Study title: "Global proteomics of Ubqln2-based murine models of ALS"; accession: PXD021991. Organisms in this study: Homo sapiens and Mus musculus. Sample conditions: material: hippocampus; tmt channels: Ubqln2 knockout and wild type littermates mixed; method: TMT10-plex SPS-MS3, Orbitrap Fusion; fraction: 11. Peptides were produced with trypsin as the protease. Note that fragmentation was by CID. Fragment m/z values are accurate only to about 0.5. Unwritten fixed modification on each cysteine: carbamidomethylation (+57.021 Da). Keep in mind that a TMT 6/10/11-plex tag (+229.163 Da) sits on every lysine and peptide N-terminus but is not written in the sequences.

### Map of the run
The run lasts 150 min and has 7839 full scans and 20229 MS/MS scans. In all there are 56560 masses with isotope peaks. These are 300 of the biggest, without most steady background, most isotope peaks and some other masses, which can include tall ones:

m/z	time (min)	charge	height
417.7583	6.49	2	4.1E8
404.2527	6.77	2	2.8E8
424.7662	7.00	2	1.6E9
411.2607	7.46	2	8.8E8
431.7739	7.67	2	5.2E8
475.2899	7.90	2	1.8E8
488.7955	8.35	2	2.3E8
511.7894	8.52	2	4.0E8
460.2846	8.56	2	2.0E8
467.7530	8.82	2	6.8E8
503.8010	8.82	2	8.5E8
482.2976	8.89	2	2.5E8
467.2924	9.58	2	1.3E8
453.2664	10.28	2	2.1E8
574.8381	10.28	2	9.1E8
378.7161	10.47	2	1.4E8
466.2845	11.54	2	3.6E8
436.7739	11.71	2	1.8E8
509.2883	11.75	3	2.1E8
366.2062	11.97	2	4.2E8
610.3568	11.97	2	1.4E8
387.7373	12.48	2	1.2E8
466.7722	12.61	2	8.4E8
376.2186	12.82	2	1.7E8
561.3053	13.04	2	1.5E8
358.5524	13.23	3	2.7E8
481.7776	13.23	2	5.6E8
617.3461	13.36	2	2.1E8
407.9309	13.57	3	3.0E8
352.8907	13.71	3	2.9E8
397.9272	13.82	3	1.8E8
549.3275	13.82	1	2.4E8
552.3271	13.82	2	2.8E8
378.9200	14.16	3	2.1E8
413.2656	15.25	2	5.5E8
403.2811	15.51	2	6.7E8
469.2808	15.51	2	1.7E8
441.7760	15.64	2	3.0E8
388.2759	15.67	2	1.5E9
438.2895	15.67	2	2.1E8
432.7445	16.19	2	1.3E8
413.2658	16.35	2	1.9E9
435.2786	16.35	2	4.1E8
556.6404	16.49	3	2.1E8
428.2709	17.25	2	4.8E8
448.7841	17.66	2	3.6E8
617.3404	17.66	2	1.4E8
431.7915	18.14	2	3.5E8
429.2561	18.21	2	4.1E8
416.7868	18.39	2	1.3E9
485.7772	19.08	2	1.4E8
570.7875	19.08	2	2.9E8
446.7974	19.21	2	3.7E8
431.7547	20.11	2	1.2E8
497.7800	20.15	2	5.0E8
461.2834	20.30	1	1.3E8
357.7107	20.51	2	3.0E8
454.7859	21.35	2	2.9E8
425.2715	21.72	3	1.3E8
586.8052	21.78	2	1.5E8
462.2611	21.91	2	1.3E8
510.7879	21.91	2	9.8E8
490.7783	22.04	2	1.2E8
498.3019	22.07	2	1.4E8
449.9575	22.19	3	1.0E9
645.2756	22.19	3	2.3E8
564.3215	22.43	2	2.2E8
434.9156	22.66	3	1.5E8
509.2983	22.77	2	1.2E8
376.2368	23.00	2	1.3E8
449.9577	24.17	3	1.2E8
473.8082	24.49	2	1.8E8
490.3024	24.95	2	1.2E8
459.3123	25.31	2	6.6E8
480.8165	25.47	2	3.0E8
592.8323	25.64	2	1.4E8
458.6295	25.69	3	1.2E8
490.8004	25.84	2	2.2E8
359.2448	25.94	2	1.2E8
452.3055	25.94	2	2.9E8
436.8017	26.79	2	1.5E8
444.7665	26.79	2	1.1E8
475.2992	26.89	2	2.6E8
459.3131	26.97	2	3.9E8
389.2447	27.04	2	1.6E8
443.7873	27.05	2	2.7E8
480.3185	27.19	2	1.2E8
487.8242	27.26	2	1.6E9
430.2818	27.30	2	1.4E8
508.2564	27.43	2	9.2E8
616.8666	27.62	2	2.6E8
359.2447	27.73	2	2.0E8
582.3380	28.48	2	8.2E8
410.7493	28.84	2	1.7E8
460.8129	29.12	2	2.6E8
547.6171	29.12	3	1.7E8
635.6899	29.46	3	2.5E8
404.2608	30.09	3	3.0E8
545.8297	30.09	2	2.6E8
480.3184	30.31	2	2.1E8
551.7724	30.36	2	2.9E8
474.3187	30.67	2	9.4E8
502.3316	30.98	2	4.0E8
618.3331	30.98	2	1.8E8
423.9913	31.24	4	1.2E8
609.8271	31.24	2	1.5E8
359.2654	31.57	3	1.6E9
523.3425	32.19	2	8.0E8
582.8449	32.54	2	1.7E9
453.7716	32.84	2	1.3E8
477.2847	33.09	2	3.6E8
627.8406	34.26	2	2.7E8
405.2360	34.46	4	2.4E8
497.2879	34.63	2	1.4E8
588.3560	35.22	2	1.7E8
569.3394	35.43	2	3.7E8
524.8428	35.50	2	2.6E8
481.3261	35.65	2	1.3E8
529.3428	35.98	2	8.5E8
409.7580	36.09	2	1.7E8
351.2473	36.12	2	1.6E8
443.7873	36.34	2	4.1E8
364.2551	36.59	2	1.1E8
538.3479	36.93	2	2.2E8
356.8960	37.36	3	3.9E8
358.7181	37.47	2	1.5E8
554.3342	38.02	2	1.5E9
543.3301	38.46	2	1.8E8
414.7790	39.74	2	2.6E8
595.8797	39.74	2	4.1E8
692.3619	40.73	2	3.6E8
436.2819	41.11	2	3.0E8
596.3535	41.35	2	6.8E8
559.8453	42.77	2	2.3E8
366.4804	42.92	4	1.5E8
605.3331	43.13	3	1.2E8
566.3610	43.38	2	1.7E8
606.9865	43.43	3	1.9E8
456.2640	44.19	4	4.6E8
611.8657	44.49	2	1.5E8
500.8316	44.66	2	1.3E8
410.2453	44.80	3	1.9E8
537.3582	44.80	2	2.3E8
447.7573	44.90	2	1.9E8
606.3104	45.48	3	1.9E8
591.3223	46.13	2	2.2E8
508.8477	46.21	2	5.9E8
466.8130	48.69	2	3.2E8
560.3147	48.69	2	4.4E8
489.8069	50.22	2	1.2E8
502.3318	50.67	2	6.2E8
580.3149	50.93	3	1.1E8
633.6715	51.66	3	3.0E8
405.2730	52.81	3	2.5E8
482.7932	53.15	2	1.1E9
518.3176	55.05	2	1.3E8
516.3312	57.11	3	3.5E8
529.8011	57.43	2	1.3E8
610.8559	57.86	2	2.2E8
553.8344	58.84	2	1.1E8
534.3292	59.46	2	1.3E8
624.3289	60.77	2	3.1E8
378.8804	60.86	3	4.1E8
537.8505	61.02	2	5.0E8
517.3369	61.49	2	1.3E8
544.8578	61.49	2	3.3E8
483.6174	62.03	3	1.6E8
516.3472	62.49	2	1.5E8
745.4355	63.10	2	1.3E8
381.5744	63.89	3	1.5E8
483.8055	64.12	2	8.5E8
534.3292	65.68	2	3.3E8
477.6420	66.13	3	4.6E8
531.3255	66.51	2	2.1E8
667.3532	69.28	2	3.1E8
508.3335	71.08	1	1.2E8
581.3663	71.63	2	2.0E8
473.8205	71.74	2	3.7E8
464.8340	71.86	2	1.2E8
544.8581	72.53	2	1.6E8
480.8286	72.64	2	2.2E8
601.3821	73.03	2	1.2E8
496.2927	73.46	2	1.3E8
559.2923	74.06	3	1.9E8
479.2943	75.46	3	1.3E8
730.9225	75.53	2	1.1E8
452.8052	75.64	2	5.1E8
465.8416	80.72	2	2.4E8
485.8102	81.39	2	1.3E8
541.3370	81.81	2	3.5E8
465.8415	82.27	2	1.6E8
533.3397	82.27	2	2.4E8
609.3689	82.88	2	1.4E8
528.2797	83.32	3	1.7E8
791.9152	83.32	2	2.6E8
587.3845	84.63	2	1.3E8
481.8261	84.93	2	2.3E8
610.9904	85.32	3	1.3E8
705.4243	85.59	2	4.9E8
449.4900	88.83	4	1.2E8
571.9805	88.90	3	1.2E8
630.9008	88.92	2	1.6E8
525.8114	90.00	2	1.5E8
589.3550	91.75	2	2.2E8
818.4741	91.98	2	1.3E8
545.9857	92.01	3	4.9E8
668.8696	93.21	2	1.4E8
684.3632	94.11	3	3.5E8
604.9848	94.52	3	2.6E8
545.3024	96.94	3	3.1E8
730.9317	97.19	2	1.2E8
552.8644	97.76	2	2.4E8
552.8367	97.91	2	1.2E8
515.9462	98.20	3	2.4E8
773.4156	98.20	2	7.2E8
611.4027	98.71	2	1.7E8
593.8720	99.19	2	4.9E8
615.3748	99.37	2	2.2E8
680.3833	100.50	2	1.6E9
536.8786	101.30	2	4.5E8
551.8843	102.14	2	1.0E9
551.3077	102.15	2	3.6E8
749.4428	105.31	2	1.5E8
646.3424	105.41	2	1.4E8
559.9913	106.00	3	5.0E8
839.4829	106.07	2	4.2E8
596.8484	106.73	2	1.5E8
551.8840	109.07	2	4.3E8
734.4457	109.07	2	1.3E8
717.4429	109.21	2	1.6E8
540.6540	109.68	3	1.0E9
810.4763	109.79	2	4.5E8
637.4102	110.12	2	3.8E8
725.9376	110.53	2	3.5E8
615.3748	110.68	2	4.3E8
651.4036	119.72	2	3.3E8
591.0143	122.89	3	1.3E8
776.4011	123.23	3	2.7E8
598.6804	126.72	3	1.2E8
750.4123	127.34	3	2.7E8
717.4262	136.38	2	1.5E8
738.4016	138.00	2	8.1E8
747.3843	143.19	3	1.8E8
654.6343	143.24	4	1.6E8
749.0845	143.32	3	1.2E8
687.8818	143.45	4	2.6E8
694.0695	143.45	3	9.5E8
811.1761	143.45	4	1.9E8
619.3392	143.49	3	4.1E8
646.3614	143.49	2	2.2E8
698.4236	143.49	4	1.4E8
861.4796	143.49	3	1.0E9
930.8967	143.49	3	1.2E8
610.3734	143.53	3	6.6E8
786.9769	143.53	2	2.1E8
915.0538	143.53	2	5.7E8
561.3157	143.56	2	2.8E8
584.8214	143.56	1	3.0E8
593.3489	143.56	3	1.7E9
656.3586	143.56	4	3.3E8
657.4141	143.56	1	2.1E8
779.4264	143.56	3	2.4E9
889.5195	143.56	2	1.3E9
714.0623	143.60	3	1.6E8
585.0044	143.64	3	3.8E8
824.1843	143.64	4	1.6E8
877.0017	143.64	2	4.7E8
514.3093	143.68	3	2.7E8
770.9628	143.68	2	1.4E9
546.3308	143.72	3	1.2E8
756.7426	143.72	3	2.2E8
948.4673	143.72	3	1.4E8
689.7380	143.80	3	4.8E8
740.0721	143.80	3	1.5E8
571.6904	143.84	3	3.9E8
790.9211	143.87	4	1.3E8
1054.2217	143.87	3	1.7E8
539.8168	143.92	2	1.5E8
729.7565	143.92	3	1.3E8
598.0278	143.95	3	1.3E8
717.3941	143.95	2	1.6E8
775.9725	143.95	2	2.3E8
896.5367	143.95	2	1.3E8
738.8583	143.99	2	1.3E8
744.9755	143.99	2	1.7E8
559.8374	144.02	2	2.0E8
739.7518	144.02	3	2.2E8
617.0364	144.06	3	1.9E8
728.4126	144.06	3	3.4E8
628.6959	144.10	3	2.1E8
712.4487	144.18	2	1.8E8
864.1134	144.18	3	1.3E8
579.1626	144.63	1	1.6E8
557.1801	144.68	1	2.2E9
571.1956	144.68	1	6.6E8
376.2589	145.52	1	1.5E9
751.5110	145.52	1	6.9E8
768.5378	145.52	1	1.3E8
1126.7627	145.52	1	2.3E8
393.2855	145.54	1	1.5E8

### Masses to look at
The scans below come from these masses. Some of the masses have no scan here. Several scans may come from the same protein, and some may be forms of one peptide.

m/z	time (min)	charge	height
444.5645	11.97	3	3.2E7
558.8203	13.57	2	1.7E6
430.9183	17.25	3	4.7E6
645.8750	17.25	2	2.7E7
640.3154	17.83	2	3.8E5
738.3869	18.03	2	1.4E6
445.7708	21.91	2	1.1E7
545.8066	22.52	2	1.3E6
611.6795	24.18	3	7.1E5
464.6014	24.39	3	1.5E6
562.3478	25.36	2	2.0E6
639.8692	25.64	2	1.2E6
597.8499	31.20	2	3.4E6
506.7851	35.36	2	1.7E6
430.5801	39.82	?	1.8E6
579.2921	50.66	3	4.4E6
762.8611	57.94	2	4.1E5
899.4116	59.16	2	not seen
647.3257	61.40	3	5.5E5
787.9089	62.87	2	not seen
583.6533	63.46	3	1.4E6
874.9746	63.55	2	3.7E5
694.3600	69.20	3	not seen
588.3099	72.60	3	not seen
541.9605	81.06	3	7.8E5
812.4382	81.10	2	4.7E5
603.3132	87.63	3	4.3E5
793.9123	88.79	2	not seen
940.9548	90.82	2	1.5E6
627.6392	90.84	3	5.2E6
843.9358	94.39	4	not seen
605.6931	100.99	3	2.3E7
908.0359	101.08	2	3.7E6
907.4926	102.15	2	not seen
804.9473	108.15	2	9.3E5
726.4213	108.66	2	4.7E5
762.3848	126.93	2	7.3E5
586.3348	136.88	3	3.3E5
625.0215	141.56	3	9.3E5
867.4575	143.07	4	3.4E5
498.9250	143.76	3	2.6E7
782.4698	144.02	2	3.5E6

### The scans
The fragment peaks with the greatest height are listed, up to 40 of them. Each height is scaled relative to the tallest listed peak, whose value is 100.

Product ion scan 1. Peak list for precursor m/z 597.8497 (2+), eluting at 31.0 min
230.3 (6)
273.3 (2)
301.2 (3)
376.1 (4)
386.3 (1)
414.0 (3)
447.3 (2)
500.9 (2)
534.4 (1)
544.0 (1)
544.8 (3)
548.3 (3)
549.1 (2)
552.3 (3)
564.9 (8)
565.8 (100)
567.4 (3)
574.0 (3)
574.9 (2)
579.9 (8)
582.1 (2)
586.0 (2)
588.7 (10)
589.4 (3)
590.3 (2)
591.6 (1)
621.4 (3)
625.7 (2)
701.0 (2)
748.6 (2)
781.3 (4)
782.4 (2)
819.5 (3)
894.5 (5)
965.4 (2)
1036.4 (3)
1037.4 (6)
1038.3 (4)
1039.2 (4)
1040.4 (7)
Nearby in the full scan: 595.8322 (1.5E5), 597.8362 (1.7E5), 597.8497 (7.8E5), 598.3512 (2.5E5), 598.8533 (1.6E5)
Peaks accounted for:
y1	376.1
y4	621.4
y5	781.3
y6	894.5
b1	301.2
b6	819.5
precursor-18^2	588.7
y5 M+1	782.4
Best match: ALCSSAK [0.99]

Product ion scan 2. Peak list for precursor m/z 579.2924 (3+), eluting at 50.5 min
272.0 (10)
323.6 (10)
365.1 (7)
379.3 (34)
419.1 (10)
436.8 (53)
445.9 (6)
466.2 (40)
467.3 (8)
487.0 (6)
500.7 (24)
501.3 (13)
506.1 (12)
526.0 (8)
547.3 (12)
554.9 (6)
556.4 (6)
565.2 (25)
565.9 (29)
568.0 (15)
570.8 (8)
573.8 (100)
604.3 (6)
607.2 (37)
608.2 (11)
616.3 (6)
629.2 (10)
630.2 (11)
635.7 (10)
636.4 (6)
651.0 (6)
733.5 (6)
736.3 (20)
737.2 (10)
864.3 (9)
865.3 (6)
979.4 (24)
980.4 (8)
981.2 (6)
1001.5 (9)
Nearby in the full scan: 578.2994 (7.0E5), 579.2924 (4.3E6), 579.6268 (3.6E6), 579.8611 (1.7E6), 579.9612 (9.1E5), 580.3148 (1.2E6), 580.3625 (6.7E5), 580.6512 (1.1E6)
Peaks accounted for:
y2	272.0
y3	419.1
y4	506.1
y5	607.2
y6	736.3
y7	864.3
y8	979.4
y10^2	635.7
b2	466.2
b3	629.2
b4^2	379.3
b5^2	436.8
b6^2	500.7
b7^2	565.2
b2 M+1	467.3
y5 M+1	608.2
y6 M+1	737.2
y7 M+1	865.3
y8 M+1	980.4
Best match: VHYQDQETSFPR [0.99]

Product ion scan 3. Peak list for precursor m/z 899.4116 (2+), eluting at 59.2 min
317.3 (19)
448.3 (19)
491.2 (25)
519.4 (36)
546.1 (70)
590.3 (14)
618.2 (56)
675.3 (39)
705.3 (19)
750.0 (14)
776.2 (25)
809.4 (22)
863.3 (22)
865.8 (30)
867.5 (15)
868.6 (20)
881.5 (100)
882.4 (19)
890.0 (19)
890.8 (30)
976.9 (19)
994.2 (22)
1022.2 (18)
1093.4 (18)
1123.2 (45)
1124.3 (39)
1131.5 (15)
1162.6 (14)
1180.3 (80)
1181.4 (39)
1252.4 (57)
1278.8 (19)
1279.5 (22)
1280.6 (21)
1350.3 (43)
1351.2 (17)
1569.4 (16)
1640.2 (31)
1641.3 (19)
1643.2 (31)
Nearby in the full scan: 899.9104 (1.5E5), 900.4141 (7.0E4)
Peaks accounted for:
y5	546.1
y6	675.3
y9	1022.2
y10	1093.4
y11	1180.3
y12	1279.5
y13	1350.3
b1	317.3
b2	448.3
b4	618.2
b5	705.3
b6	776.2
b7	863.3
b8	994.2
b9	1123.2
b10	1252.4
a3	491.2
a4	590.3
precursor-18^2	890.0
b9 M+1	1124.3
y11 M+1	1181.4
y12 M+1	1280.6
y13 M+1	1351.2
Best match: SMAVSASMEEGGCPR [0.99]

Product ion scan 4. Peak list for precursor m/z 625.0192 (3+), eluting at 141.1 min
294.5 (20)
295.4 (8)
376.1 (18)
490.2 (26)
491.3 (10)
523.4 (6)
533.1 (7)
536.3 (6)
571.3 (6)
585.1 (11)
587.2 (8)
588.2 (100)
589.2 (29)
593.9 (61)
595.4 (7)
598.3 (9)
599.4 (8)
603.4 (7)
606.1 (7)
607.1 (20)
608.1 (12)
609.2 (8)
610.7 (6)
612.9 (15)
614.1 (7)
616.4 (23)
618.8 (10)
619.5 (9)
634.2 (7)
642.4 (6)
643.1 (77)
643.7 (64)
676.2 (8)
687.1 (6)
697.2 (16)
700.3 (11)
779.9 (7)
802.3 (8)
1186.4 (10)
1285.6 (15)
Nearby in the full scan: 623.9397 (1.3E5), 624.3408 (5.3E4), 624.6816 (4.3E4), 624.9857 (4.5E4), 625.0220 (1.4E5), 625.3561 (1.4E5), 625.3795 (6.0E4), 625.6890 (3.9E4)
Peaks accounted for:
y1	376.1
y3	588.2
y5	802.3
b2	490.2
b4	700.3
b7^2	536.3
b8	1186.4
b8^2	593.9
b9	1285.6
b9^2	643.1
y3-17	571.3
y3^2 or b3^2	294.5
b3 or y8^2	587.2
precursor-18^3	618.8
y3 M+1	589.2
Best match: LFPLNQEDVPDK [0.99]

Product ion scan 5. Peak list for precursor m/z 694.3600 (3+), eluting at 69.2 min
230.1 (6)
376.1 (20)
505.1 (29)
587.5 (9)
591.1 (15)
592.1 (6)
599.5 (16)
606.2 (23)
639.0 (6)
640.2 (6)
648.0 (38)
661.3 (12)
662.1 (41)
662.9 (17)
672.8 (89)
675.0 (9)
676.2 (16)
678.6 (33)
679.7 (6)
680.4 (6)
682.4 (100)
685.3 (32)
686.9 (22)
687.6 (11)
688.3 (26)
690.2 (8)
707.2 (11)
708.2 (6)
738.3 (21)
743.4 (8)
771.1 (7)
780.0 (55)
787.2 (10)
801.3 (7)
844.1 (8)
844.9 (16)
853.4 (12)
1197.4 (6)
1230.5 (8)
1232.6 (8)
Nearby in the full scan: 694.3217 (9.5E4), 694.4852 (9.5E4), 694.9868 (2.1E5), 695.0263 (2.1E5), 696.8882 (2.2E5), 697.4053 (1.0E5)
Peaks accounted for:
y1	376.1
y2	505.1
y3	606.2
y4	707.2
y8	1197.4
y8^2	599.5
y9^2	648.0
b3	591.1
b4	690.2
b5	787.2
b11^2	738.3
b13^2	853.4
b10-18^2	678.6
b12-18^2	780.0
b3 M+1	592.1
y4 M+1	708.2
Best match: SNCVPPPETYTTEK [0.99]

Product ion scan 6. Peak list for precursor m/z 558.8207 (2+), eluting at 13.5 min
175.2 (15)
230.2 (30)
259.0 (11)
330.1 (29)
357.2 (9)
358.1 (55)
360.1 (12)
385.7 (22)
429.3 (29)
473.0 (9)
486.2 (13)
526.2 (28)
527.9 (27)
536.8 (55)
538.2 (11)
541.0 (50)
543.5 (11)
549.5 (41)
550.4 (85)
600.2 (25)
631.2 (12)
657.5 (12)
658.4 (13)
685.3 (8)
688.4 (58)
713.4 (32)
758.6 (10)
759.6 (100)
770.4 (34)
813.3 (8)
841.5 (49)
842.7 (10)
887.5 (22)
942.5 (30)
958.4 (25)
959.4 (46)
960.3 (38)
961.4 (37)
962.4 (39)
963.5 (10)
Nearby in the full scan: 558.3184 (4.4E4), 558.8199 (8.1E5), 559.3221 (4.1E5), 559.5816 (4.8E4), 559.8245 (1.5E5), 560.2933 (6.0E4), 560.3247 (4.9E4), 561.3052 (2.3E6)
Peaks accounted for:
y1	175.2
y7	631.2
y8	688.4
y9	759.6
b1	358.1
b2	429.3
b3	486.2
b4	543.5
b5	600.2
b6	713.4
b7	770.4
b8	841.5
b9	942.5
b4-17	526.2
y2-17 or y5^2	259.0
a1 or y3-17	330.1
precursor-18^2	549.5
b8 M+1	842.7
Best match: QAGGGLGATR [0.99]

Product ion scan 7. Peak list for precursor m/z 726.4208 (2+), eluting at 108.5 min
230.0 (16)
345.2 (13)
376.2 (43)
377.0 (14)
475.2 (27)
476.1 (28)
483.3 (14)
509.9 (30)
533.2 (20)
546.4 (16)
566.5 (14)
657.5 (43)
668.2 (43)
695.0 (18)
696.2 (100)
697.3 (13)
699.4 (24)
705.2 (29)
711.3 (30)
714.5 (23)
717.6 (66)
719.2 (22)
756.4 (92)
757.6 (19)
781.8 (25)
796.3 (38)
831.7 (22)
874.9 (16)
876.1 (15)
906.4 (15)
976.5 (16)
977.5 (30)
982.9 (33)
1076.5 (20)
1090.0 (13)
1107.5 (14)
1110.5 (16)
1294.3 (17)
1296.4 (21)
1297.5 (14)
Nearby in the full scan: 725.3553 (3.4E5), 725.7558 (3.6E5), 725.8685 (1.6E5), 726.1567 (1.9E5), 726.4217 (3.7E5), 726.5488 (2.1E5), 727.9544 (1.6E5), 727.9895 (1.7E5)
Peaks accounted for:
y1	376.2
y2	475.2
y3	546.4
y5	756.4
y7	976.5
y8	1107.5
b1	345.2
b2	476.1
b3	533.2
b4	696.2
b6	906.4
b7	977.5
b8	1076.5
a4	668.2
precursor-18^2	717.6
y1 M+1	377.0
b4 M+1	697.3
y5 M+1	757.6
Best match: DMGYPLAVK [0.99]

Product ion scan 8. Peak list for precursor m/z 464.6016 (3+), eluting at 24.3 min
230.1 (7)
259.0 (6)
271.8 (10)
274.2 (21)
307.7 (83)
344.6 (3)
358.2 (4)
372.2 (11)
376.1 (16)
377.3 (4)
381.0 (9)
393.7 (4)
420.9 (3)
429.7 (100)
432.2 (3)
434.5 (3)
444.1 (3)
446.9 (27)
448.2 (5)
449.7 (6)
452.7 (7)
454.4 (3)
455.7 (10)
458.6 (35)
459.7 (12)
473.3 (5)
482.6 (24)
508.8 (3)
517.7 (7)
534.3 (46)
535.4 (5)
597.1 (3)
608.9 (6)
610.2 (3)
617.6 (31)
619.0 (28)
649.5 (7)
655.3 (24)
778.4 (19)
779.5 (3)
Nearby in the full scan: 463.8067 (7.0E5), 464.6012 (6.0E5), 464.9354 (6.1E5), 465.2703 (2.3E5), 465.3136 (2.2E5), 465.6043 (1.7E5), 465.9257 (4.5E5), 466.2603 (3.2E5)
Peaks accounted for:
y1	376.1
y3	534.3
y5	778.4
b3^2	307.7
b4^2	372.2
b5^2	429.7
b6^2	473.3
b7^2	508.8
precursor-18^3	458.6
y3 M+1	535.4
y5 M+1	779.5
Best match: RLDEDSAK [0.99]

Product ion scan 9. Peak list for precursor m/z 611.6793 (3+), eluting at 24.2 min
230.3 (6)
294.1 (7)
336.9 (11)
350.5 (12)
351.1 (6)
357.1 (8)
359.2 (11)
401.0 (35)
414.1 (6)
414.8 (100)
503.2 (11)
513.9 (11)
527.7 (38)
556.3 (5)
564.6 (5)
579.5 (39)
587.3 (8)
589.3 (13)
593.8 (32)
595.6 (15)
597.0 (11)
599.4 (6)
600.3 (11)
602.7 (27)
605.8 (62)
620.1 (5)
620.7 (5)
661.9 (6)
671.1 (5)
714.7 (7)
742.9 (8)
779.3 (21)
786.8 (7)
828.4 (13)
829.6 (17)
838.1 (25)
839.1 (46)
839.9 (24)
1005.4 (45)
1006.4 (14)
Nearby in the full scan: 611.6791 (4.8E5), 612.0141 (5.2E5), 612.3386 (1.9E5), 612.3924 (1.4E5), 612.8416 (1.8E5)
Peaks accounted for:
y8	779.3
y10	1005.4
y10^2	503.2
b1	587.3
b1^2	294.1
b3	828.4
b3^2	414.8
b5^2	527.7
b6^2	556.3
b10^2	742.9
b12^2	829.6
b8-18^2	661.9
precursor-18^3	605.8
y10 M+1	1006.4
Best match: KLQPEGQTSGSSR [0.99]

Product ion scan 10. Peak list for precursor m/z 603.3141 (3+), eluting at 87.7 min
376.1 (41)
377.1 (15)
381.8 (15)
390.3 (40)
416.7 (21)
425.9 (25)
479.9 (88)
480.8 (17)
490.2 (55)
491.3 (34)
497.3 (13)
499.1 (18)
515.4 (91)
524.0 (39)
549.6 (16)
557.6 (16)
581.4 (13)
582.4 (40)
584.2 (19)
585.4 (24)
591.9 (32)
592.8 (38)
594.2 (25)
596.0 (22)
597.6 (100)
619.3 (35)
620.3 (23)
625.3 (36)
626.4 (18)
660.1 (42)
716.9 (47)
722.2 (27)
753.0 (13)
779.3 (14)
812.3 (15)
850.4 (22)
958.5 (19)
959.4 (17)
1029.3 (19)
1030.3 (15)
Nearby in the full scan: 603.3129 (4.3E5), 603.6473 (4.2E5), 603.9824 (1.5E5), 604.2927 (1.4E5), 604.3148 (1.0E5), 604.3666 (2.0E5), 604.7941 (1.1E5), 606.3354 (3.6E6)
Peaks accounted for:
y1	376.1
y2	490.2
y3	619.3
y4	779.3
y4^2	390.3
y5	850.4
y5^2	425.9
y6^2	499.1
b3	497.3
b4	625.3
b6	958.5
b6^2	479.9
b7^2	515.4
b9^2	660.1
b10^2	716.9
y5-18^2	416.7
precursor-18^3	597.6
y1 M+1	377.1
b4 M+1	626.4
Best match: GPIQWM[+15.9949]ACENK [0.99]

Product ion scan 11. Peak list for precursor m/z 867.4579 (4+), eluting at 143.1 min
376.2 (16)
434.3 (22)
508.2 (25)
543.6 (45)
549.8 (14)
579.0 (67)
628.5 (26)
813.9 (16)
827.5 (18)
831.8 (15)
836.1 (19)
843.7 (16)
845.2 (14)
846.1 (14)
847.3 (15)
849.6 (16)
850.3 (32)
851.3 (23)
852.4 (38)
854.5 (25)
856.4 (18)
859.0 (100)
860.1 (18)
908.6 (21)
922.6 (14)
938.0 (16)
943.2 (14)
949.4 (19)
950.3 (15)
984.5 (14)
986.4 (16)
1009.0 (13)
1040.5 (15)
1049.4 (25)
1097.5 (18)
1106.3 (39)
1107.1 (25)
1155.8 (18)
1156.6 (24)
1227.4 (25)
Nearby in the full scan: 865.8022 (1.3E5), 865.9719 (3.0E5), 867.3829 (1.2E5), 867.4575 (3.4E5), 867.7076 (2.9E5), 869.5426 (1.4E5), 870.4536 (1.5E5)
Peaks accounted for:
y1	376.2
y7	1097.5
y16^2	1049.4
y17^2	1106.3
y18^2	1155.8
b6^2	434.3
b8^2	543.6
b9	1156.6
b9^2	579.0
b10^2	628.5
Best match: QFAGPHFAAVNSNNEIIITDFHNHSVK isolated at M+1 [0.75]; alternatively another sequence or form [0.25]

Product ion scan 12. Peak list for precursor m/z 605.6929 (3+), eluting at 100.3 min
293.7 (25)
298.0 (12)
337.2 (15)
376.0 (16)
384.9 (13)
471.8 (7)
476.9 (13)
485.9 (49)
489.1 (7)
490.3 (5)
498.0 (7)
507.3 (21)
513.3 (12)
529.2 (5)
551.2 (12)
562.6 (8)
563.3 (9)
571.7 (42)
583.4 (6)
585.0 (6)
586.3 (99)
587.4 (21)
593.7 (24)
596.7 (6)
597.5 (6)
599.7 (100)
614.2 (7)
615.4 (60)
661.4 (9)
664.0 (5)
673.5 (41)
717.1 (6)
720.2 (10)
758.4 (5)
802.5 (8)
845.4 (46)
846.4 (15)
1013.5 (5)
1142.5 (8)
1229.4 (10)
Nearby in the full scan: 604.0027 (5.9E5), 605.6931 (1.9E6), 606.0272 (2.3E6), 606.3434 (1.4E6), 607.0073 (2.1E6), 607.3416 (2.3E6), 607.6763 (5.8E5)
Peaks accounted for:
y1	376.0
y3	586.3
y3^2	293.7
y4	673.5
y4^2	337.2
y5	802.5
y7^2	485.9
y8^2	529.2
b3	513.3
b4	614.2
b6	758.4
b7	845.4
b8^2	471.8
b9	1013.5
b9^2	507.3
b10	1142.5
b10^2	571.7
b11	1229.4
b11^2	615.4
b12^2	664.0
b13^2	720.2
y7-18^2	476.9
precursor-18^3	599.7
y3 M+1	587.4
b7 M+1	846.4
Best match: ALVTSGSPAESPLK [0.99]

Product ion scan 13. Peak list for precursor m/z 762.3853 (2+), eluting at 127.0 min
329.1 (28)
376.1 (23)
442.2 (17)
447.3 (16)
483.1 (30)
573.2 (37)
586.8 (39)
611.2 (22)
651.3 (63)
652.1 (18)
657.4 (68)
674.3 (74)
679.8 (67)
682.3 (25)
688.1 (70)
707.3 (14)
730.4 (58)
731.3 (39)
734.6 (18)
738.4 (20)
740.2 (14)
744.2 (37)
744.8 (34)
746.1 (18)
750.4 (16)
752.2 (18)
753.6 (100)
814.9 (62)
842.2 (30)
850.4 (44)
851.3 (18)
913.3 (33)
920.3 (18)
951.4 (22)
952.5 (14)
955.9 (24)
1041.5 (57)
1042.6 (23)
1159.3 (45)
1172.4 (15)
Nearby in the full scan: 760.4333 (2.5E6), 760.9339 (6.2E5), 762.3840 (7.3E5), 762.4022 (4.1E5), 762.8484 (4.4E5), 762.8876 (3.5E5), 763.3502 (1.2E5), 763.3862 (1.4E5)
Peaks accounted for:
y4	483.1
y5	611.2
y6	682.3
y8	850.4
y9	951.4
b3	573.2
b4	674.3
b6	842.2
b7	913.3
b8	1041.5
b9	1172.4
precursor-18^2	753.6
y8 M+1	851.3
y9 M+1	952.5
b8 M+1	1042.6
Best match: TLETPAAQMEGF [0.99]

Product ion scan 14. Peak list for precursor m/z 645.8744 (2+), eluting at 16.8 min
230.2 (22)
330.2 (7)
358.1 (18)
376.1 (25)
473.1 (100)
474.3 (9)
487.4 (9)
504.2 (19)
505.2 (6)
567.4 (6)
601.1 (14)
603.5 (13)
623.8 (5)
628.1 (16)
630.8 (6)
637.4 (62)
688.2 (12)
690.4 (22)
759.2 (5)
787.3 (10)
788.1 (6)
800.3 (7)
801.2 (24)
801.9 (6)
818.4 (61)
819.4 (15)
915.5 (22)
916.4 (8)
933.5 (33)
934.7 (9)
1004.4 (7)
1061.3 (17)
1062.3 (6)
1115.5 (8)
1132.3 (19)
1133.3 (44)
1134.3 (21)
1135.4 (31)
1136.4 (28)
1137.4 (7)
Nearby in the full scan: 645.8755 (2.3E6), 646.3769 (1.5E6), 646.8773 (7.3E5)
Peaks accounted for:
y1	376.1
y2	504.2
y3	603.5
y4	690.4
y5	818.4
y6	933.5
b1	358.1
b2	473.1
b3	601.1
b4	688.2
b5	787.3
b6	915.5
y5-18	800.3
y5-17	801.2
a1	330.2
a5	759.2
y2 M+1	505.2
b5 M+1	788.1
y5 M+1	819.4
y6 M+1	934.7
Best match: QDQSVQK [0.99]

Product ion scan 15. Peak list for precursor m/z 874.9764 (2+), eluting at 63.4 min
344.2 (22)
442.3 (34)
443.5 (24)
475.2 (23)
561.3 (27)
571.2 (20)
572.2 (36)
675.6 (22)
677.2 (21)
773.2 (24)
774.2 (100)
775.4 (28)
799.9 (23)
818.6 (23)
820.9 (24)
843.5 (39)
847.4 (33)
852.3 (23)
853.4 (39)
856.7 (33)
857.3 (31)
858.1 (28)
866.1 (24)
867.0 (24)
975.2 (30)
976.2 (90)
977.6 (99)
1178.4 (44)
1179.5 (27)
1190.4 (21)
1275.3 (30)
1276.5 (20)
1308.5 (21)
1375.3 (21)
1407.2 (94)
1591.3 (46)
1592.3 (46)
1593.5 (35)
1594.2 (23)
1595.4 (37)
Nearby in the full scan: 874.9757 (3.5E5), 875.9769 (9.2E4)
Peaks accounted for:
y3	561.3
y5	774.2
y7	976.2
y9	1178.4
b2	442.3
b3	571.2
b5	773.2
b7	975.2
precursor-18^2	866.1
y9 M+1	1179.5
Best match: LVESDSDVNANK [0.99]

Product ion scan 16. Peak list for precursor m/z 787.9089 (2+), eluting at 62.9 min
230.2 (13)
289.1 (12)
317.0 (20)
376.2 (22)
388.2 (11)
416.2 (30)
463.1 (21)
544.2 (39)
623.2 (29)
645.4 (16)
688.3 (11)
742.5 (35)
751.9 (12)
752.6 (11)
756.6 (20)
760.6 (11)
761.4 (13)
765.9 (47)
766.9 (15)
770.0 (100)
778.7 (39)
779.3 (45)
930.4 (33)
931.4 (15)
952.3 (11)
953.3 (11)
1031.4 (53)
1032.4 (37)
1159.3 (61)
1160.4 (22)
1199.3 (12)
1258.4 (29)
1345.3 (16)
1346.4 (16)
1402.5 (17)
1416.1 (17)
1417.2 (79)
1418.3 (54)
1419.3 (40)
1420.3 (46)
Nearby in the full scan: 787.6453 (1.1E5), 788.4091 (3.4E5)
Peaks accounted for:
y1	376.2
y2	463.1
y3	623.2
y4	770.0
y5	930.4
y6	1031.4
y7	1159.3
y8	1258.4
b1	317.0
b2	416.2
b3	544.2
b4	645.4
b6	952.3
b8	1199.3
a1	289.1
a2	388.2
precursor-18^2	778.7
y5 M+1	931.4
y6 M+1	1032.4
y7 M+1	1160.4
Best match: SVQTCFCSK [0.99]

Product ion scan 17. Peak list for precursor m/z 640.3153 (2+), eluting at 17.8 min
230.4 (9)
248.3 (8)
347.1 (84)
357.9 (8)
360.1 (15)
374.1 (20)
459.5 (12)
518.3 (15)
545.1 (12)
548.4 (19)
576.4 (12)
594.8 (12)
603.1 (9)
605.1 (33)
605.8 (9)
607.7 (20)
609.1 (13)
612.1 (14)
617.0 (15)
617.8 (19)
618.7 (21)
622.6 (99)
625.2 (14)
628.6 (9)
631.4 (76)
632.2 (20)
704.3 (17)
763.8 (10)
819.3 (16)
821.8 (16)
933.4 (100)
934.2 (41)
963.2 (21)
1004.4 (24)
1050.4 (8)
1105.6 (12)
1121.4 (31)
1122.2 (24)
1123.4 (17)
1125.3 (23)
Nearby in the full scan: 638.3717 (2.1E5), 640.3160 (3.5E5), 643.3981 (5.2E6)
Peaks accounted for:
y3	347.1
y7	819.3
y9	963.2
b2	374.1
b4	518.3
b5	704.3
b7	933.4
b8	1004.4
precursor-18^2	631.4
b7 M+1	934.2
Best match: SGSGWNDATR [0.99]

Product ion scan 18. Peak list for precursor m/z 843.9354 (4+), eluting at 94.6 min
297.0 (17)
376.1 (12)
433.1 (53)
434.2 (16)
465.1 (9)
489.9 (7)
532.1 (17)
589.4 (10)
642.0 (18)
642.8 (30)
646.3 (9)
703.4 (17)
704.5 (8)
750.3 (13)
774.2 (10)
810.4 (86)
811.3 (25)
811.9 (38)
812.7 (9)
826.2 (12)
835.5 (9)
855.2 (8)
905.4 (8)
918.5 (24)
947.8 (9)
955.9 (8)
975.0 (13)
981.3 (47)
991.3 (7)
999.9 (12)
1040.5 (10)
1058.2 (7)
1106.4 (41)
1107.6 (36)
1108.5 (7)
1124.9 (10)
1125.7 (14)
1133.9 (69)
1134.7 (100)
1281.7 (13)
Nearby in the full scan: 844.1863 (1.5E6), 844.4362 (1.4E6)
Peaks accounted for:
y1	376.1
y2	433.1
y3	532.1
y4	589.4
y5	646.3
y6	703.4
y7	774.2
y23^2	1133.9
y26^2	1281.7
b6	810.4
b8^2	489.9
b9	1106.4
b18^2	955.9
y23-18^2	1124.9
y2 M+1	434.2
y6 M+1	704.5
b6 M+1	811.3
b9 M+1	1107.6
Best match: GNLQPAPAQPPGDPAAQASVSNGEDAGGGVGK [0.90]

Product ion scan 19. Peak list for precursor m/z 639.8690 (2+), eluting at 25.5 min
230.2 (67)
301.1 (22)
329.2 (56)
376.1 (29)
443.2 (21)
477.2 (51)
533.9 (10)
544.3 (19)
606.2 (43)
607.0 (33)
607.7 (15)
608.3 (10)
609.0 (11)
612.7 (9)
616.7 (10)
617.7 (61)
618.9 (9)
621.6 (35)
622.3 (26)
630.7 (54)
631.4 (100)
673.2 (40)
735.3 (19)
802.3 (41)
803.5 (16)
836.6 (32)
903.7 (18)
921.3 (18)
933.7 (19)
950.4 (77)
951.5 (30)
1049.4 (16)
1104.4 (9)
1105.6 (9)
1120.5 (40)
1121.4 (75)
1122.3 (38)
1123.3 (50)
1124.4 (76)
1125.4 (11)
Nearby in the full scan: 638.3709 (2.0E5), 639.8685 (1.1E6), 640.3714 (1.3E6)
Peaks accounted for:
y1	376.1
y2	477.2
y3	606.2
y4	735.3
y6	950.4
b1	329.2
b2	443.2
b3	544.3
b4	673.2
b5	802.3
a1	301.1
precursor-18^2	630.7
b5 M+1	803.5
y6 M+1	951.5
Best match: VNTEETK [0.99]

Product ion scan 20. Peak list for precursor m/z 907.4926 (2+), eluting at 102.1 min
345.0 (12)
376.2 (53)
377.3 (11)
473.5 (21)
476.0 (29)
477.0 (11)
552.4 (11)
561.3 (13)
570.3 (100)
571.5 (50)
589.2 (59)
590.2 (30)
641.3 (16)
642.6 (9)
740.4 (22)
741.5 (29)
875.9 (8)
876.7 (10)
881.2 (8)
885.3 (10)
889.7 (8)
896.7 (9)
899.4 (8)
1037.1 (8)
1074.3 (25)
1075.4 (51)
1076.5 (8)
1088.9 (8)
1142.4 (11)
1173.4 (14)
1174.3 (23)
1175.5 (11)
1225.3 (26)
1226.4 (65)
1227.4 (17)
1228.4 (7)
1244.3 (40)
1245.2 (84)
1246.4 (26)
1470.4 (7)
Peaks accounted for:
y1	376.2
y3	570.3
y4	641.3
y5	740.4
b1	345.0
b2	476.0
b3	589.2
b8	1074.3
b9	1173.4
b10	1244.3
y3-18	552.4
b10-18	1226.4
a3	561.3
precursor-17^2	899.4
y1 M+1	377.3
b2 M+1	477.0
y3 M+1	571.5
b3 M+1	590.2
b10-18 M+1	1227.4
Best match: DMLPSEGDVAPPK [0.99]

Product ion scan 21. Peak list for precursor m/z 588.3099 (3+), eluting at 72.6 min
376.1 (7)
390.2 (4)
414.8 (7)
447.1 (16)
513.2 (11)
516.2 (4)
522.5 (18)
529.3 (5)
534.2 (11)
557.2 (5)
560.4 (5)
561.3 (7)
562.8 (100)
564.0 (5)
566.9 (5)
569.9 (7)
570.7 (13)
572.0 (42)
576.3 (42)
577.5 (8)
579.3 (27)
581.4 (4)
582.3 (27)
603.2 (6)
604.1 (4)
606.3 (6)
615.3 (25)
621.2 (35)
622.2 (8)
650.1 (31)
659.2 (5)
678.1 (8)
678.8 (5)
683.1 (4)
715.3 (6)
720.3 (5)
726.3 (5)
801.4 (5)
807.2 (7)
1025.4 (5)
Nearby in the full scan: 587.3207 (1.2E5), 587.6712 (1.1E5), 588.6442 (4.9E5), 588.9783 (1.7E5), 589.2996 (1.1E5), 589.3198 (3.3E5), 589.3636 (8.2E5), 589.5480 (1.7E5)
Peaks accounted for:
y3	390.2
y4	447.1
y5	534.2
y6	621.2
y7	720.3
y8	807.2
b4	715.3
b7^2	522.5
b8^2	572.0
b9^2	615.3
y6-18	603.2
b7-18^2	513.2
b8-18^2	562.8
b9-18^2	606.3
b10-18^2	650.1
y6 M+1	622.2
Best match: LQEDLQSVSSGSQR [0.99]

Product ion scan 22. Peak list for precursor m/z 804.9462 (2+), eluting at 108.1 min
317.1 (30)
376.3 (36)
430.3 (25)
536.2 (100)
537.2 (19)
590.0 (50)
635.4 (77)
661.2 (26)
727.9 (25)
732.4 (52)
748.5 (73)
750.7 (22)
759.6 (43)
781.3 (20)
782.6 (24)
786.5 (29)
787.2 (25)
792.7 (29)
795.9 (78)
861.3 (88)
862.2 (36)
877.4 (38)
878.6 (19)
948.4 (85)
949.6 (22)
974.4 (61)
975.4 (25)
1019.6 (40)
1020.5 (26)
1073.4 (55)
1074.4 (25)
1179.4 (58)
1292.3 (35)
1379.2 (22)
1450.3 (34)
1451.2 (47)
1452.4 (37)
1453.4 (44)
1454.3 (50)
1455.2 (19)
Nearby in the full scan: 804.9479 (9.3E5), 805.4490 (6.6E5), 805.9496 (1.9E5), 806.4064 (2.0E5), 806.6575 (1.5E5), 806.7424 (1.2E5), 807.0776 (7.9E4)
Peaks accounted for:
y1	376.3
y2	536.2
y3	635.4
y4	748.5
y5	877.4
y6	948.4
y7	1019.6
y8	1179.4
y9	1292.3
b1	317.1
b2	430.3
b4	661.2
b5	732.4
b6	861.3
b7	974.4
b8	1073.4
b3 or y8^2	590.0
precursor-18^2	795.9
y2 M+1	537.2
b6 M+1	862.2
y5 M+1	878.6
y6 M+1	949.6
b7 M+1	975.4
y7 M+1	1020.5
b8 M+1	1074.4
Best match: SLCAAELVCK [0.99]

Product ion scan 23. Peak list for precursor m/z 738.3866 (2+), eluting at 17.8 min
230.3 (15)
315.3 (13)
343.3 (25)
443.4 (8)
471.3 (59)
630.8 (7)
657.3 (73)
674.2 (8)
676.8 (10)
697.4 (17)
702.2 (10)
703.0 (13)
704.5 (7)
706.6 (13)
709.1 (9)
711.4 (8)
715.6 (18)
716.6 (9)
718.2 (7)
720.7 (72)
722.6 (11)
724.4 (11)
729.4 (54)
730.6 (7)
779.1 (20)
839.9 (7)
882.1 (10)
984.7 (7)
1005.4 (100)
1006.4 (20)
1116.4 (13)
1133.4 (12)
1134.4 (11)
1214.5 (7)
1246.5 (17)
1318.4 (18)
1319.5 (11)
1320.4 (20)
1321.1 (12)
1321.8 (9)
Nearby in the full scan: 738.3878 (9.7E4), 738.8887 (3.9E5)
Compared with scan 9, this peptide measures about 357.26 Da lighter. Recurring here: scan 9's y8 and y10. Moved by the same mass: that scan's b3 to 471.3 (b2 here).
Peaks accounted for:
y8	779.1
y10	1005.4
y11	1133.4
b1	343.3
b2	471.3
b4	697.4
b10	1214.5
y7-18	704.5
y11-17	1116.4
a1	315.3
a2	443.4
precursor-18^2	729.4
y10 M+1	1006.4
Best match: LQPEGQTSGSSR [0.99]

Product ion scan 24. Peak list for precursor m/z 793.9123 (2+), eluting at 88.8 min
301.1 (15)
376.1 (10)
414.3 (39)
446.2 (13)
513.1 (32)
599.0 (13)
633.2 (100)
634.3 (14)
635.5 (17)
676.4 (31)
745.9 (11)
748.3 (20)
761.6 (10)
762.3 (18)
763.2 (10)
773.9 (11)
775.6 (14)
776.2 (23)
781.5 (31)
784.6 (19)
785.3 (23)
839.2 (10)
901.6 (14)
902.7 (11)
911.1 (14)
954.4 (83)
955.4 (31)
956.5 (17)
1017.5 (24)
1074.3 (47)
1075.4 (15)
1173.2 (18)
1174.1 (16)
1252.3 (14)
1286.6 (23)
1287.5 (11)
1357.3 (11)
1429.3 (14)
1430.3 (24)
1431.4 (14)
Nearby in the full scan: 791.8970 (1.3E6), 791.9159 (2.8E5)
Peaks accounted for:
y5	633.2
y6	748.3
y7	911.1
y8	1074.3
y10	1286.6
b1	301.1
b2	414.3
b3	513.1
b4	676.4
b5	839.2
b6	954.4
b9	1252.3
precursor-18^2	784.6
y5 M+1	634.3
b6 M+1	955.4
y8 M+1	1075.4
y10 M+1	1287.5
Best match: ALVYYDVQACR [0.99]

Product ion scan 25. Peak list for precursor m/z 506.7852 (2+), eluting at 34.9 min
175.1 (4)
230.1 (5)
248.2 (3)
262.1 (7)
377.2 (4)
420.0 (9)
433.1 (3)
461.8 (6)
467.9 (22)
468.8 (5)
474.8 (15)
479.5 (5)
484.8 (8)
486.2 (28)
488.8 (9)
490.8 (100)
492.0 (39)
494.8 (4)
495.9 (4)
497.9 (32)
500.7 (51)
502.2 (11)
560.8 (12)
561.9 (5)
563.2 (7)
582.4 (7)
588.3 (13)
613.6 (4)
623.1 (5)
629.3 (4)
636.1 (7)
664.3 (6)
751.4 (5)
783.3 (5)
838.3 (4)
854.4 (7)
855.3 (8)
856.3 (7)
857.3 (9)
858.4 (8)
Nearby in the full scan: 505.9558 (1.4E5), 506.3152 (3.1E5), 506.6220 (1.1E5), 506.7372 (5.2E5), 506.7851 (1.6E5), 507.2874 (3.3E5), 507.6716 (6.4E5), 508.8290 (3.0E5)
Peaks accounted for:
y1	175.1
y2	262.1
b1	377.2
b3	563.2
b4	664.3
b5	751.4
b6	838.3
y4-17	433.1
precursor-18^2	497.9
Best match: FSVTSSR [0.90]

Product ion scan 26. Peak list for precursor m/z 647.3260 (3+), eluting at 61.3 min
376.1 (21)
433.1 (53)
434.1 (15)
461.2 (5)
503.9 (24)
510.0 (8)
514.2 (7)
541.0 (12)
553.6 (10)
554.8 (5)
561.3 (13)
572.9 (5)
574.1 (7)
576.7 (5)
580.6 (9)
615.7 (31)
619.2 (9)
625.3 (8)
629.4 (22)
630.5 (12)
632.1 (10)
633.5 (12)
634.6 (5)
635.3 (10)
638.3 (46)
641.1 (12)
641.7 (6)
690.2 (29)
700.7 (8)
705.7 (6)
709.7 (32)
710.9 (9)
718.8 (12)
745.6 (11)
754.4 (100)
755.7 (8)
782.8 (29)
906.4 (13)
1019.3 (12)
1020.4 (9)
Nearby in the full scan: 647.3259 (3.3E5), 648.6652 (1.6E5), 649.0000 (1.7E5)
Peaks accounted for:
y1	376.1
y2	433.1
y4	561.3
y8^2	461.2
y10^2	574.1
b5	906.4
b6	1019.3
b7^2	553.6
b10^2	690.2
b11^2	718.8
b12^2	754.4
b13^2	782.8
b11-18^2	709.7
y2 M+1	434.1
b6 M+1	1020.4
Best match: DQCCIISGESGAGK [0.99]

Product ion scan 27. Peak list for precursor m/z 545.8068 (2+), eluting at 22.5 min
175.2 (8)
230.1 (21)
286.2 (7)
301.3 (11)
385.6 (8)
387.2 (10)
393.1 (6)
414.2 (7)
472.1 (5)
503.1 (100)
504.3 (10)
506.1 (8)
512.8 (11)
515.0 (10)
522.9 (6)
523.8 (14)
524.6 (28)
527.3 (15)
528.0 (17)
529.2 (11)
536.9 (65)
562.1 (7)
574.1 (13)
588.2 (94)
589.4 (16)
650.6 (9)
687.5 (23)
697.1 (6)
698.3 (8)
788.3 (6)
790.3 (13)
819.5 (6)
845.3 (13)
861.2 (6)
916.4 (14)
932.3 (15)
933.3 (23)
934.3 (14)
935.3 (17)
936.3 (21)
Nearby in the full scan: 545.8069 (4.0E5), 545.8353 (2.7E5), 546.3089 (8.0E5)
Peaks accounted for:
y1	175.2
y6	588.2
y8	790.3
b1	301.3
b3	503.1
b4	574.1
b6	788.3
b7	845.3
b8	916.4
precursor-18^2	536.9
b3 M+1	504.3
y6 M+1	589.4
Best match: ASDALTGAR [0.99]

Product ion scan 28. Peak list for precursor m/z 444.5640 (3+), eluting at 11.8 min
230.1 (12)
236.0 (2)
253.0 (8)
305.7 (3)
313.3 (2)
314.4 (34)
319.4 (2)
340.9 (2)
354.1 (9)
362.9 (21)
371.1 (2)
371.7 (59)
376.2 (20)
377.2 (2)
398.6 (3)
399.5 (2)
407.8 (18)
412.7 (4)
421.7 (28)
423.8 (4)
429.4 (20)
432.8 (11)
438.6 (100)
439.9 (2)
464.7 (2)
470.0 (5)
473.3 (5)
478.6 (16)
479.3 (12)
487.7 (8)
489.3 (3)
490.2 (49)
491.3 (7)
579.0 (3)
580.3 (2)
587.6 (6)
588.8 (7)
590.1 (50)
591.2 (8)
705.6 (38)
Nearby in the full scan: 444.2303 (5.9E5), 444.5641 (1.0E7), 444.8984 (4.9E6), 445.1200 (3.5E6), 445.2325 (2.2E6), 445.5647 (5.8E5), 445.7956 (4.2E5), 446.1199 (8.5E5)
Peaks accounted for:
y1	376.2
y2	490.2
y3^2	314.4
y4^2	371.7
y5^2	429.4
b3	590.1
b5^2	421.7
b6^2	478.6
y2-17	473.3
b5-18^2	412.7
precursor-18^3	438.6
y1 M+1	377.2
y2 M+1	491.3
b3 M+1	591.2
Best match: MNDDHNK [0.99]

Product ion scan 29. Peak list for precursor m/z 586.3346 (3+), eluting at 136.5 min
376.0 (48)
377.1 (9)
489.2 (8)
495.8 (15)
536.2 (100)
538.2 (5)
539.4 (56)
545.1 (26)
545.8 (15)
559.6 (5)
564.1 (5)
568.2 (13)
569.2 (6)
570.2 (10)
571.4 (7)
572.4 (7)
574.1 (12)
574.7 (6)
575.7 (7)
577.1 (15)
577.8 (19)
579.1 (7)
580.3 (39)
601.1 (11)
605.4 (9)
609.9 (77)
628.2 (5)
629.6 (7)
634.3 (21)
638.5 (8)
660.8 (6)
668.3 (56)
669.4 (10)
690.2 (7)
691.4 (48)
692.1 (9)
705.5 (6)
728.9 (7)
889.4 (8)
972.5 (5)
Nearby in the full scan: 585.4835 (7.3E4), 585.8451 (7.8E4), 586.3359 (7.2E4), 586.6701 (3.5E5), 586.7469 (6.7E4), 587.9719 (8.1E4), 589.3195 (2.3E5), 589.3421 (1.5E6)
Peaks accounted for:
y1	376.0
y2	539.4
y3	668.3
b6	889.4
b7^2	495.8
b8^2	545.1
b9^2	609.9
b10^2	691.4
b7-18	972.5
b8-18^2	536.2
precursor-18^3	580.3
y1 M+1	377.1
y3 M+1	669.4
Best match: IGFNVETVEYK [0.99]

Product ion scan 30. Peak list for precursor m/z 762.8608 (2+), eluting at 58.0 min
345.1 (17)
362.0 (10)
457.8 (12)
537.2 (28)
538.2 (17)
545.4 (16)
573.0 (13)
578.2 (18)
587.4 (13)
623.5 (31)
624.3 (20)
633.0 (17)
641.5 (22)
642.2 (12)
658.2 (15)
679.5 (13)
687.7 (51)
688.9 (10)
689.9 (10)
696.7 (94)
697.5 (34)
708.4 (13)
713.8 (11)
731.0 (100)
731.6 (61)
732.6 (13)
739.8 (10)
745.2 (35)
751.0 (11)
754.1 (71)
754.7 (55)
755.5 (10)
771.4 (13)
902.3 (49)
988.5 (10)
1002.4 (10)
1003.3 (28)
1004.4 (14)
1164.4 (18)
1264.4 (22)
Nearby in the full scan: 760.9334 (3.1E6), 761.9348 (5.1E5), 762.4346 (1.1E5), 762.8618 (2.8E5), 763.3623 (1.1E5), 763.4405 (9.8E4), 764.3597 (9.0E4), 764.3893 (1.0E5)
Peaks accounted for:
y3	362.0
y8	988.5
b3	537.2
b5	771.4
b6	902.3
b7	1003.3
b9	1264.4
b10^2	696.7
y3-17	345.1
precursor-17^2	754.7
b7 M+1	1004.4
Best match: HAVSFMTCTQN [0.99]

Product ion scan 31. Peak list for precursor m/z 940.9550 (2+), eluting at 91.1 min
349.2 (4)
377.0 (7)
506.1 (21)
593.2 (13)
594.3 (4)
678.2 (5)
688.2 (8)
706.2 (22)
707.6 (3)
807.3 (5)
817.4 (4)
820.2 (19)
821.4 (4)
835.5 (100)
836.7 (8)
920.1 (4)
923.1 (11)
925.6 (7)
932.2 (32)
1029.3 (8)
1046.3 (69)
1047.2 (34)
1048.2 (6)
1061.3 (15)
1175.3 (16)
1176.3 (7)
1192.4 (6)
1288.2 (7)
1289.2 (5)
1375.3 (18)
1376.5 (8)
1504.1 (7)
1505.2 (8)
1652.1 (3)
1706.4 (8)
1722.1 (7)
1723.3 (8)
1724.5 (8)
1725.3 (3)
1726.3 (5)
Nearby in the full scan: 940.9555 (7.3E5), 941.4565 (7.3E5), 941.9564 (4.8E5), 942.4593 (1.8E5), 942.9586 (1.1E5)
Peaks accounted for:
y7	820.2
y9	1046.3
y10	1175.3
y12	1375.3
b1	377.0
b2	506.1
b3	593.2
b4	706.2
b5	835.5
b7	1061.3
b8	1192.4
b13	1706.4
y9-17	1029.3
b5-18	817.4
a1	349.2
a4	678.2
a5	807.3
b3 M+1	594.3
b5 M+1	836.7
y9 M+1	1047.2
y10 M+1	1176.3
y12 M+1	1376.5
Best match: FESLEPEMNNQASR [0.99]

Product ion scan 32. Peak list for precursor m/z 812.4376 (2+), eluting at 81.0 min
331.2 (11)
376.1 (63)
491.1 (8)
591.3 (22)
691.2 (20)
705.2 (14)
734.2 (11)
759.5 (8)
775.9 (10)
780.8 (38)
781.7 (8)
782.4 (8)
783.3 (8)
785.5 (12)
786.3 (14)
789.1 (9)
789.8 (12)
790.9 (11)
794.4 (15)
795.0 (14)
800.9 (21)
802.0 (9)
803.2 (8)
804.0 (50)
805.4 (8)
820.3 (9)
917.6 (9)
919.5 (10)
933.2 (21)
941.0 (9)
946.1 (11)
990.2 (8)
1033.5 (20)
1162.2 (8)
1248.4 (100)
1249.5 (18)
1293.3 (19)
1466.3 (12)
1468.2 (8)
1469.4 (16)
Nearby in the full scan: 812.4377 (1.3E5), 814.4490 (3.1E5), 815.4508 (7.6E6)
Peaks accounted for:
y1	376.1
y2	491.1
y4	691.2
y5	820.3
y6	919.5
y7	1033.5
y9	1293.3
b1	331.2
b3	591.3
b4	705.2
b6	933.2
b9	1248.4
b5-18	786.3
b9 M+1	1249.5
Best match: TMENVESLDK [0.99]

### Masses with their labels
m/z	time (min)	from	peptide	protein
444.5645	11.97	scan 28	MNDDHNK	Ppfia3
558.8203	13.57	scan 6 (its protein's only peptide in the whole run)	QAGGGLGATR	Dennd6b (rests on one peptide)
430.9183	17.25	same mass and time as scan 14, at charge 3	QDQSVQK	Cracdl
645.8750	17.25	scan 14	QDQSVQK	Cracdl
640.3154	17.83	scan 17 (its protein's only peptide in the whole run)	SGSGWNDATR	Tnrc6c (rests on one peptide)
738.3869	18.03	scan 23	LQPEGQTSGSSR	Ppfia3
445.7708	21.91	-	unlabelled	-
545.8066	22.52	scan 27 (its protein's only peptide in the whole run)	ASDALTGAR	Fat3 (rests on one peptide)
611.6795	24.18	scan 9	KLQPEGQTSGSSR	Ppfia3
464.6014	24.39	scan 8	RLDEDSAK	Ppfia3
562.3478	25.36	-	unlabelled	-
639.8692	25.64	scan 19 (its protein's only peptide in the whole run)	VNTEETK	Zhx3 (rests on one peptide)
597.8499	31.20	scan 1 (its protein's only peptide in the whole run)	ALCSSAK	Ica1l (rests on one peptide)
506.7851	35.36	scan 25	FSVTSSR	Cracdl
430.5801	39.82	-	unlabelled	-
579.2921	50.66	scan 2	VHYQDQETSFPR	Dgki
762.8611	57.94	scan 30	HAVSFMTCTQN	Pam
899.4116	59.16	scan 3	SMAVSASMEEGGCPR	Cracdl
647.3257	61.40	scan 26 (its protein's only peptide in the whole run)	DQCCIISGESGAGK	Myo7a (or a close relative) (rests on one peptide)
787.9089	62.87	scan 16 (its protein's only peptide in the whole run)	SVQTCFCSK	Erc2 (rests on one peptide)
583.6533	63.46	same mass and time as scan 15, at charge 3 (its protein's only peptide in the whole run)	LVESDSDVNANK	Nav1 (rests on one peptide)
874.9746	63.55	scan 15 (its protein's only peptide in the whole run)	LVESDSDVNANK	Nav1 (rests on one peptide)
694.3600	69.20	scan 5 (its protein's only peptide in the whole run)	SNCVPPPETYTTEK	UPF0690 protein C1orf52 homolog (Q9CWU4) (rests on one peptide)
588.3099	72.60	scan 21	LQEDLQSVSSGSQR	Dgki
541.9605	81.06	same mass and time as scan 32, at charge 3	TMENVESLDK	Sin3a
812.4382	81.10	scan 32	TMENVESLDK	Sin3a
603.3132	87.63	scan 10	GPIQWM[+15.9949]ACENK	Cacna2d1
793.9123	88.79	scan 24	ALVYYDVQACR	Ankrd27
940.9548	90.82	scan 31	FESLEPEMNNQASR	Sptbn1
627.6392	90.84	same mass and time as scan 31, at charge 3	FESLEPEMNNQASR	Sptbn1
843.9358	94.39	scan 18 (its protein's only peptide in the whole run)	GNLQPAPAQPPGDPAAQASVSNGEDAGGGVGK	Ubfd1 (rests on one peptide)
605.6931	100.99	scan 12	ALVTSGSPAESPLK	Cracdl
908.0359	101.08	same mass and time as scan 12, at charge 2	ALVTSGSPAESPLK	Cracdl
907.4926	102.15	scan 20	DMLPSEGDVAPPK	Cracdl
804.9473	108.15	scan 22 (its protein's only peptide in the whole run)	SLCAAELVCK	Btrc (or a close relative) (rests on one peptide)
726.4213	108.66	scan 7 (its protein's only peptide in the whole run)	DMGYPLAVK	Usp13 (rests on one peptide)
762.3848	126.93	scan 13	TLETPAAQMEGF	Sptbn1
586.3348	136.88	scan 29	IGFNVETVEYK	Arf1 (or a close relative)
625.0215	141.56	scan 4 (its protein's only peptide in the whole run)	LFPLNQEDVPDK	Eif2b1 (rests on one peptide)
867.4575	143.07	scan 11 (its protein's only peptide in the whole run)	QFAGPHFAAVNSNNEIIITDFHNHSVK isolated at M+1 (uncertain)	Trim2, if the peptide is right (rests on one peptide)
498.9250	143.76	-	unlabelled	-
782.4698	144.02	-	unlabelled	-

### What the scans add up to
- Scans 2 and 21: 2 peptides of Diacylglycerol kinase iota (Dgki, D3YWQ0). These scans cover residues 769-794 of its 1050 residues.
- Scans 3, 12, 14, 20 and 25: 5 peptides of Capping protein inhibiting regulator of actin like (Cracdl, E9Q3M9). These scans cover residues 319-333, 484-496, 680-686, 724-737 and 788-794 of its 1175 residues.
- Scans 8, 9, 23 and 28: 4 peptides of Liprin-alpha-3 (Ppfia3, P60469). These scans cover residues 422-428, 1115-1122 and 1171-1183 of its 1194 residues.
- Scans 13 and 31: 2 peptides of Spectrin beta chain, non-erythrocytic 1 (Sptbn1, Q62261). These scans cover residues 891-904 and 2191-2202 of its 2363 residues.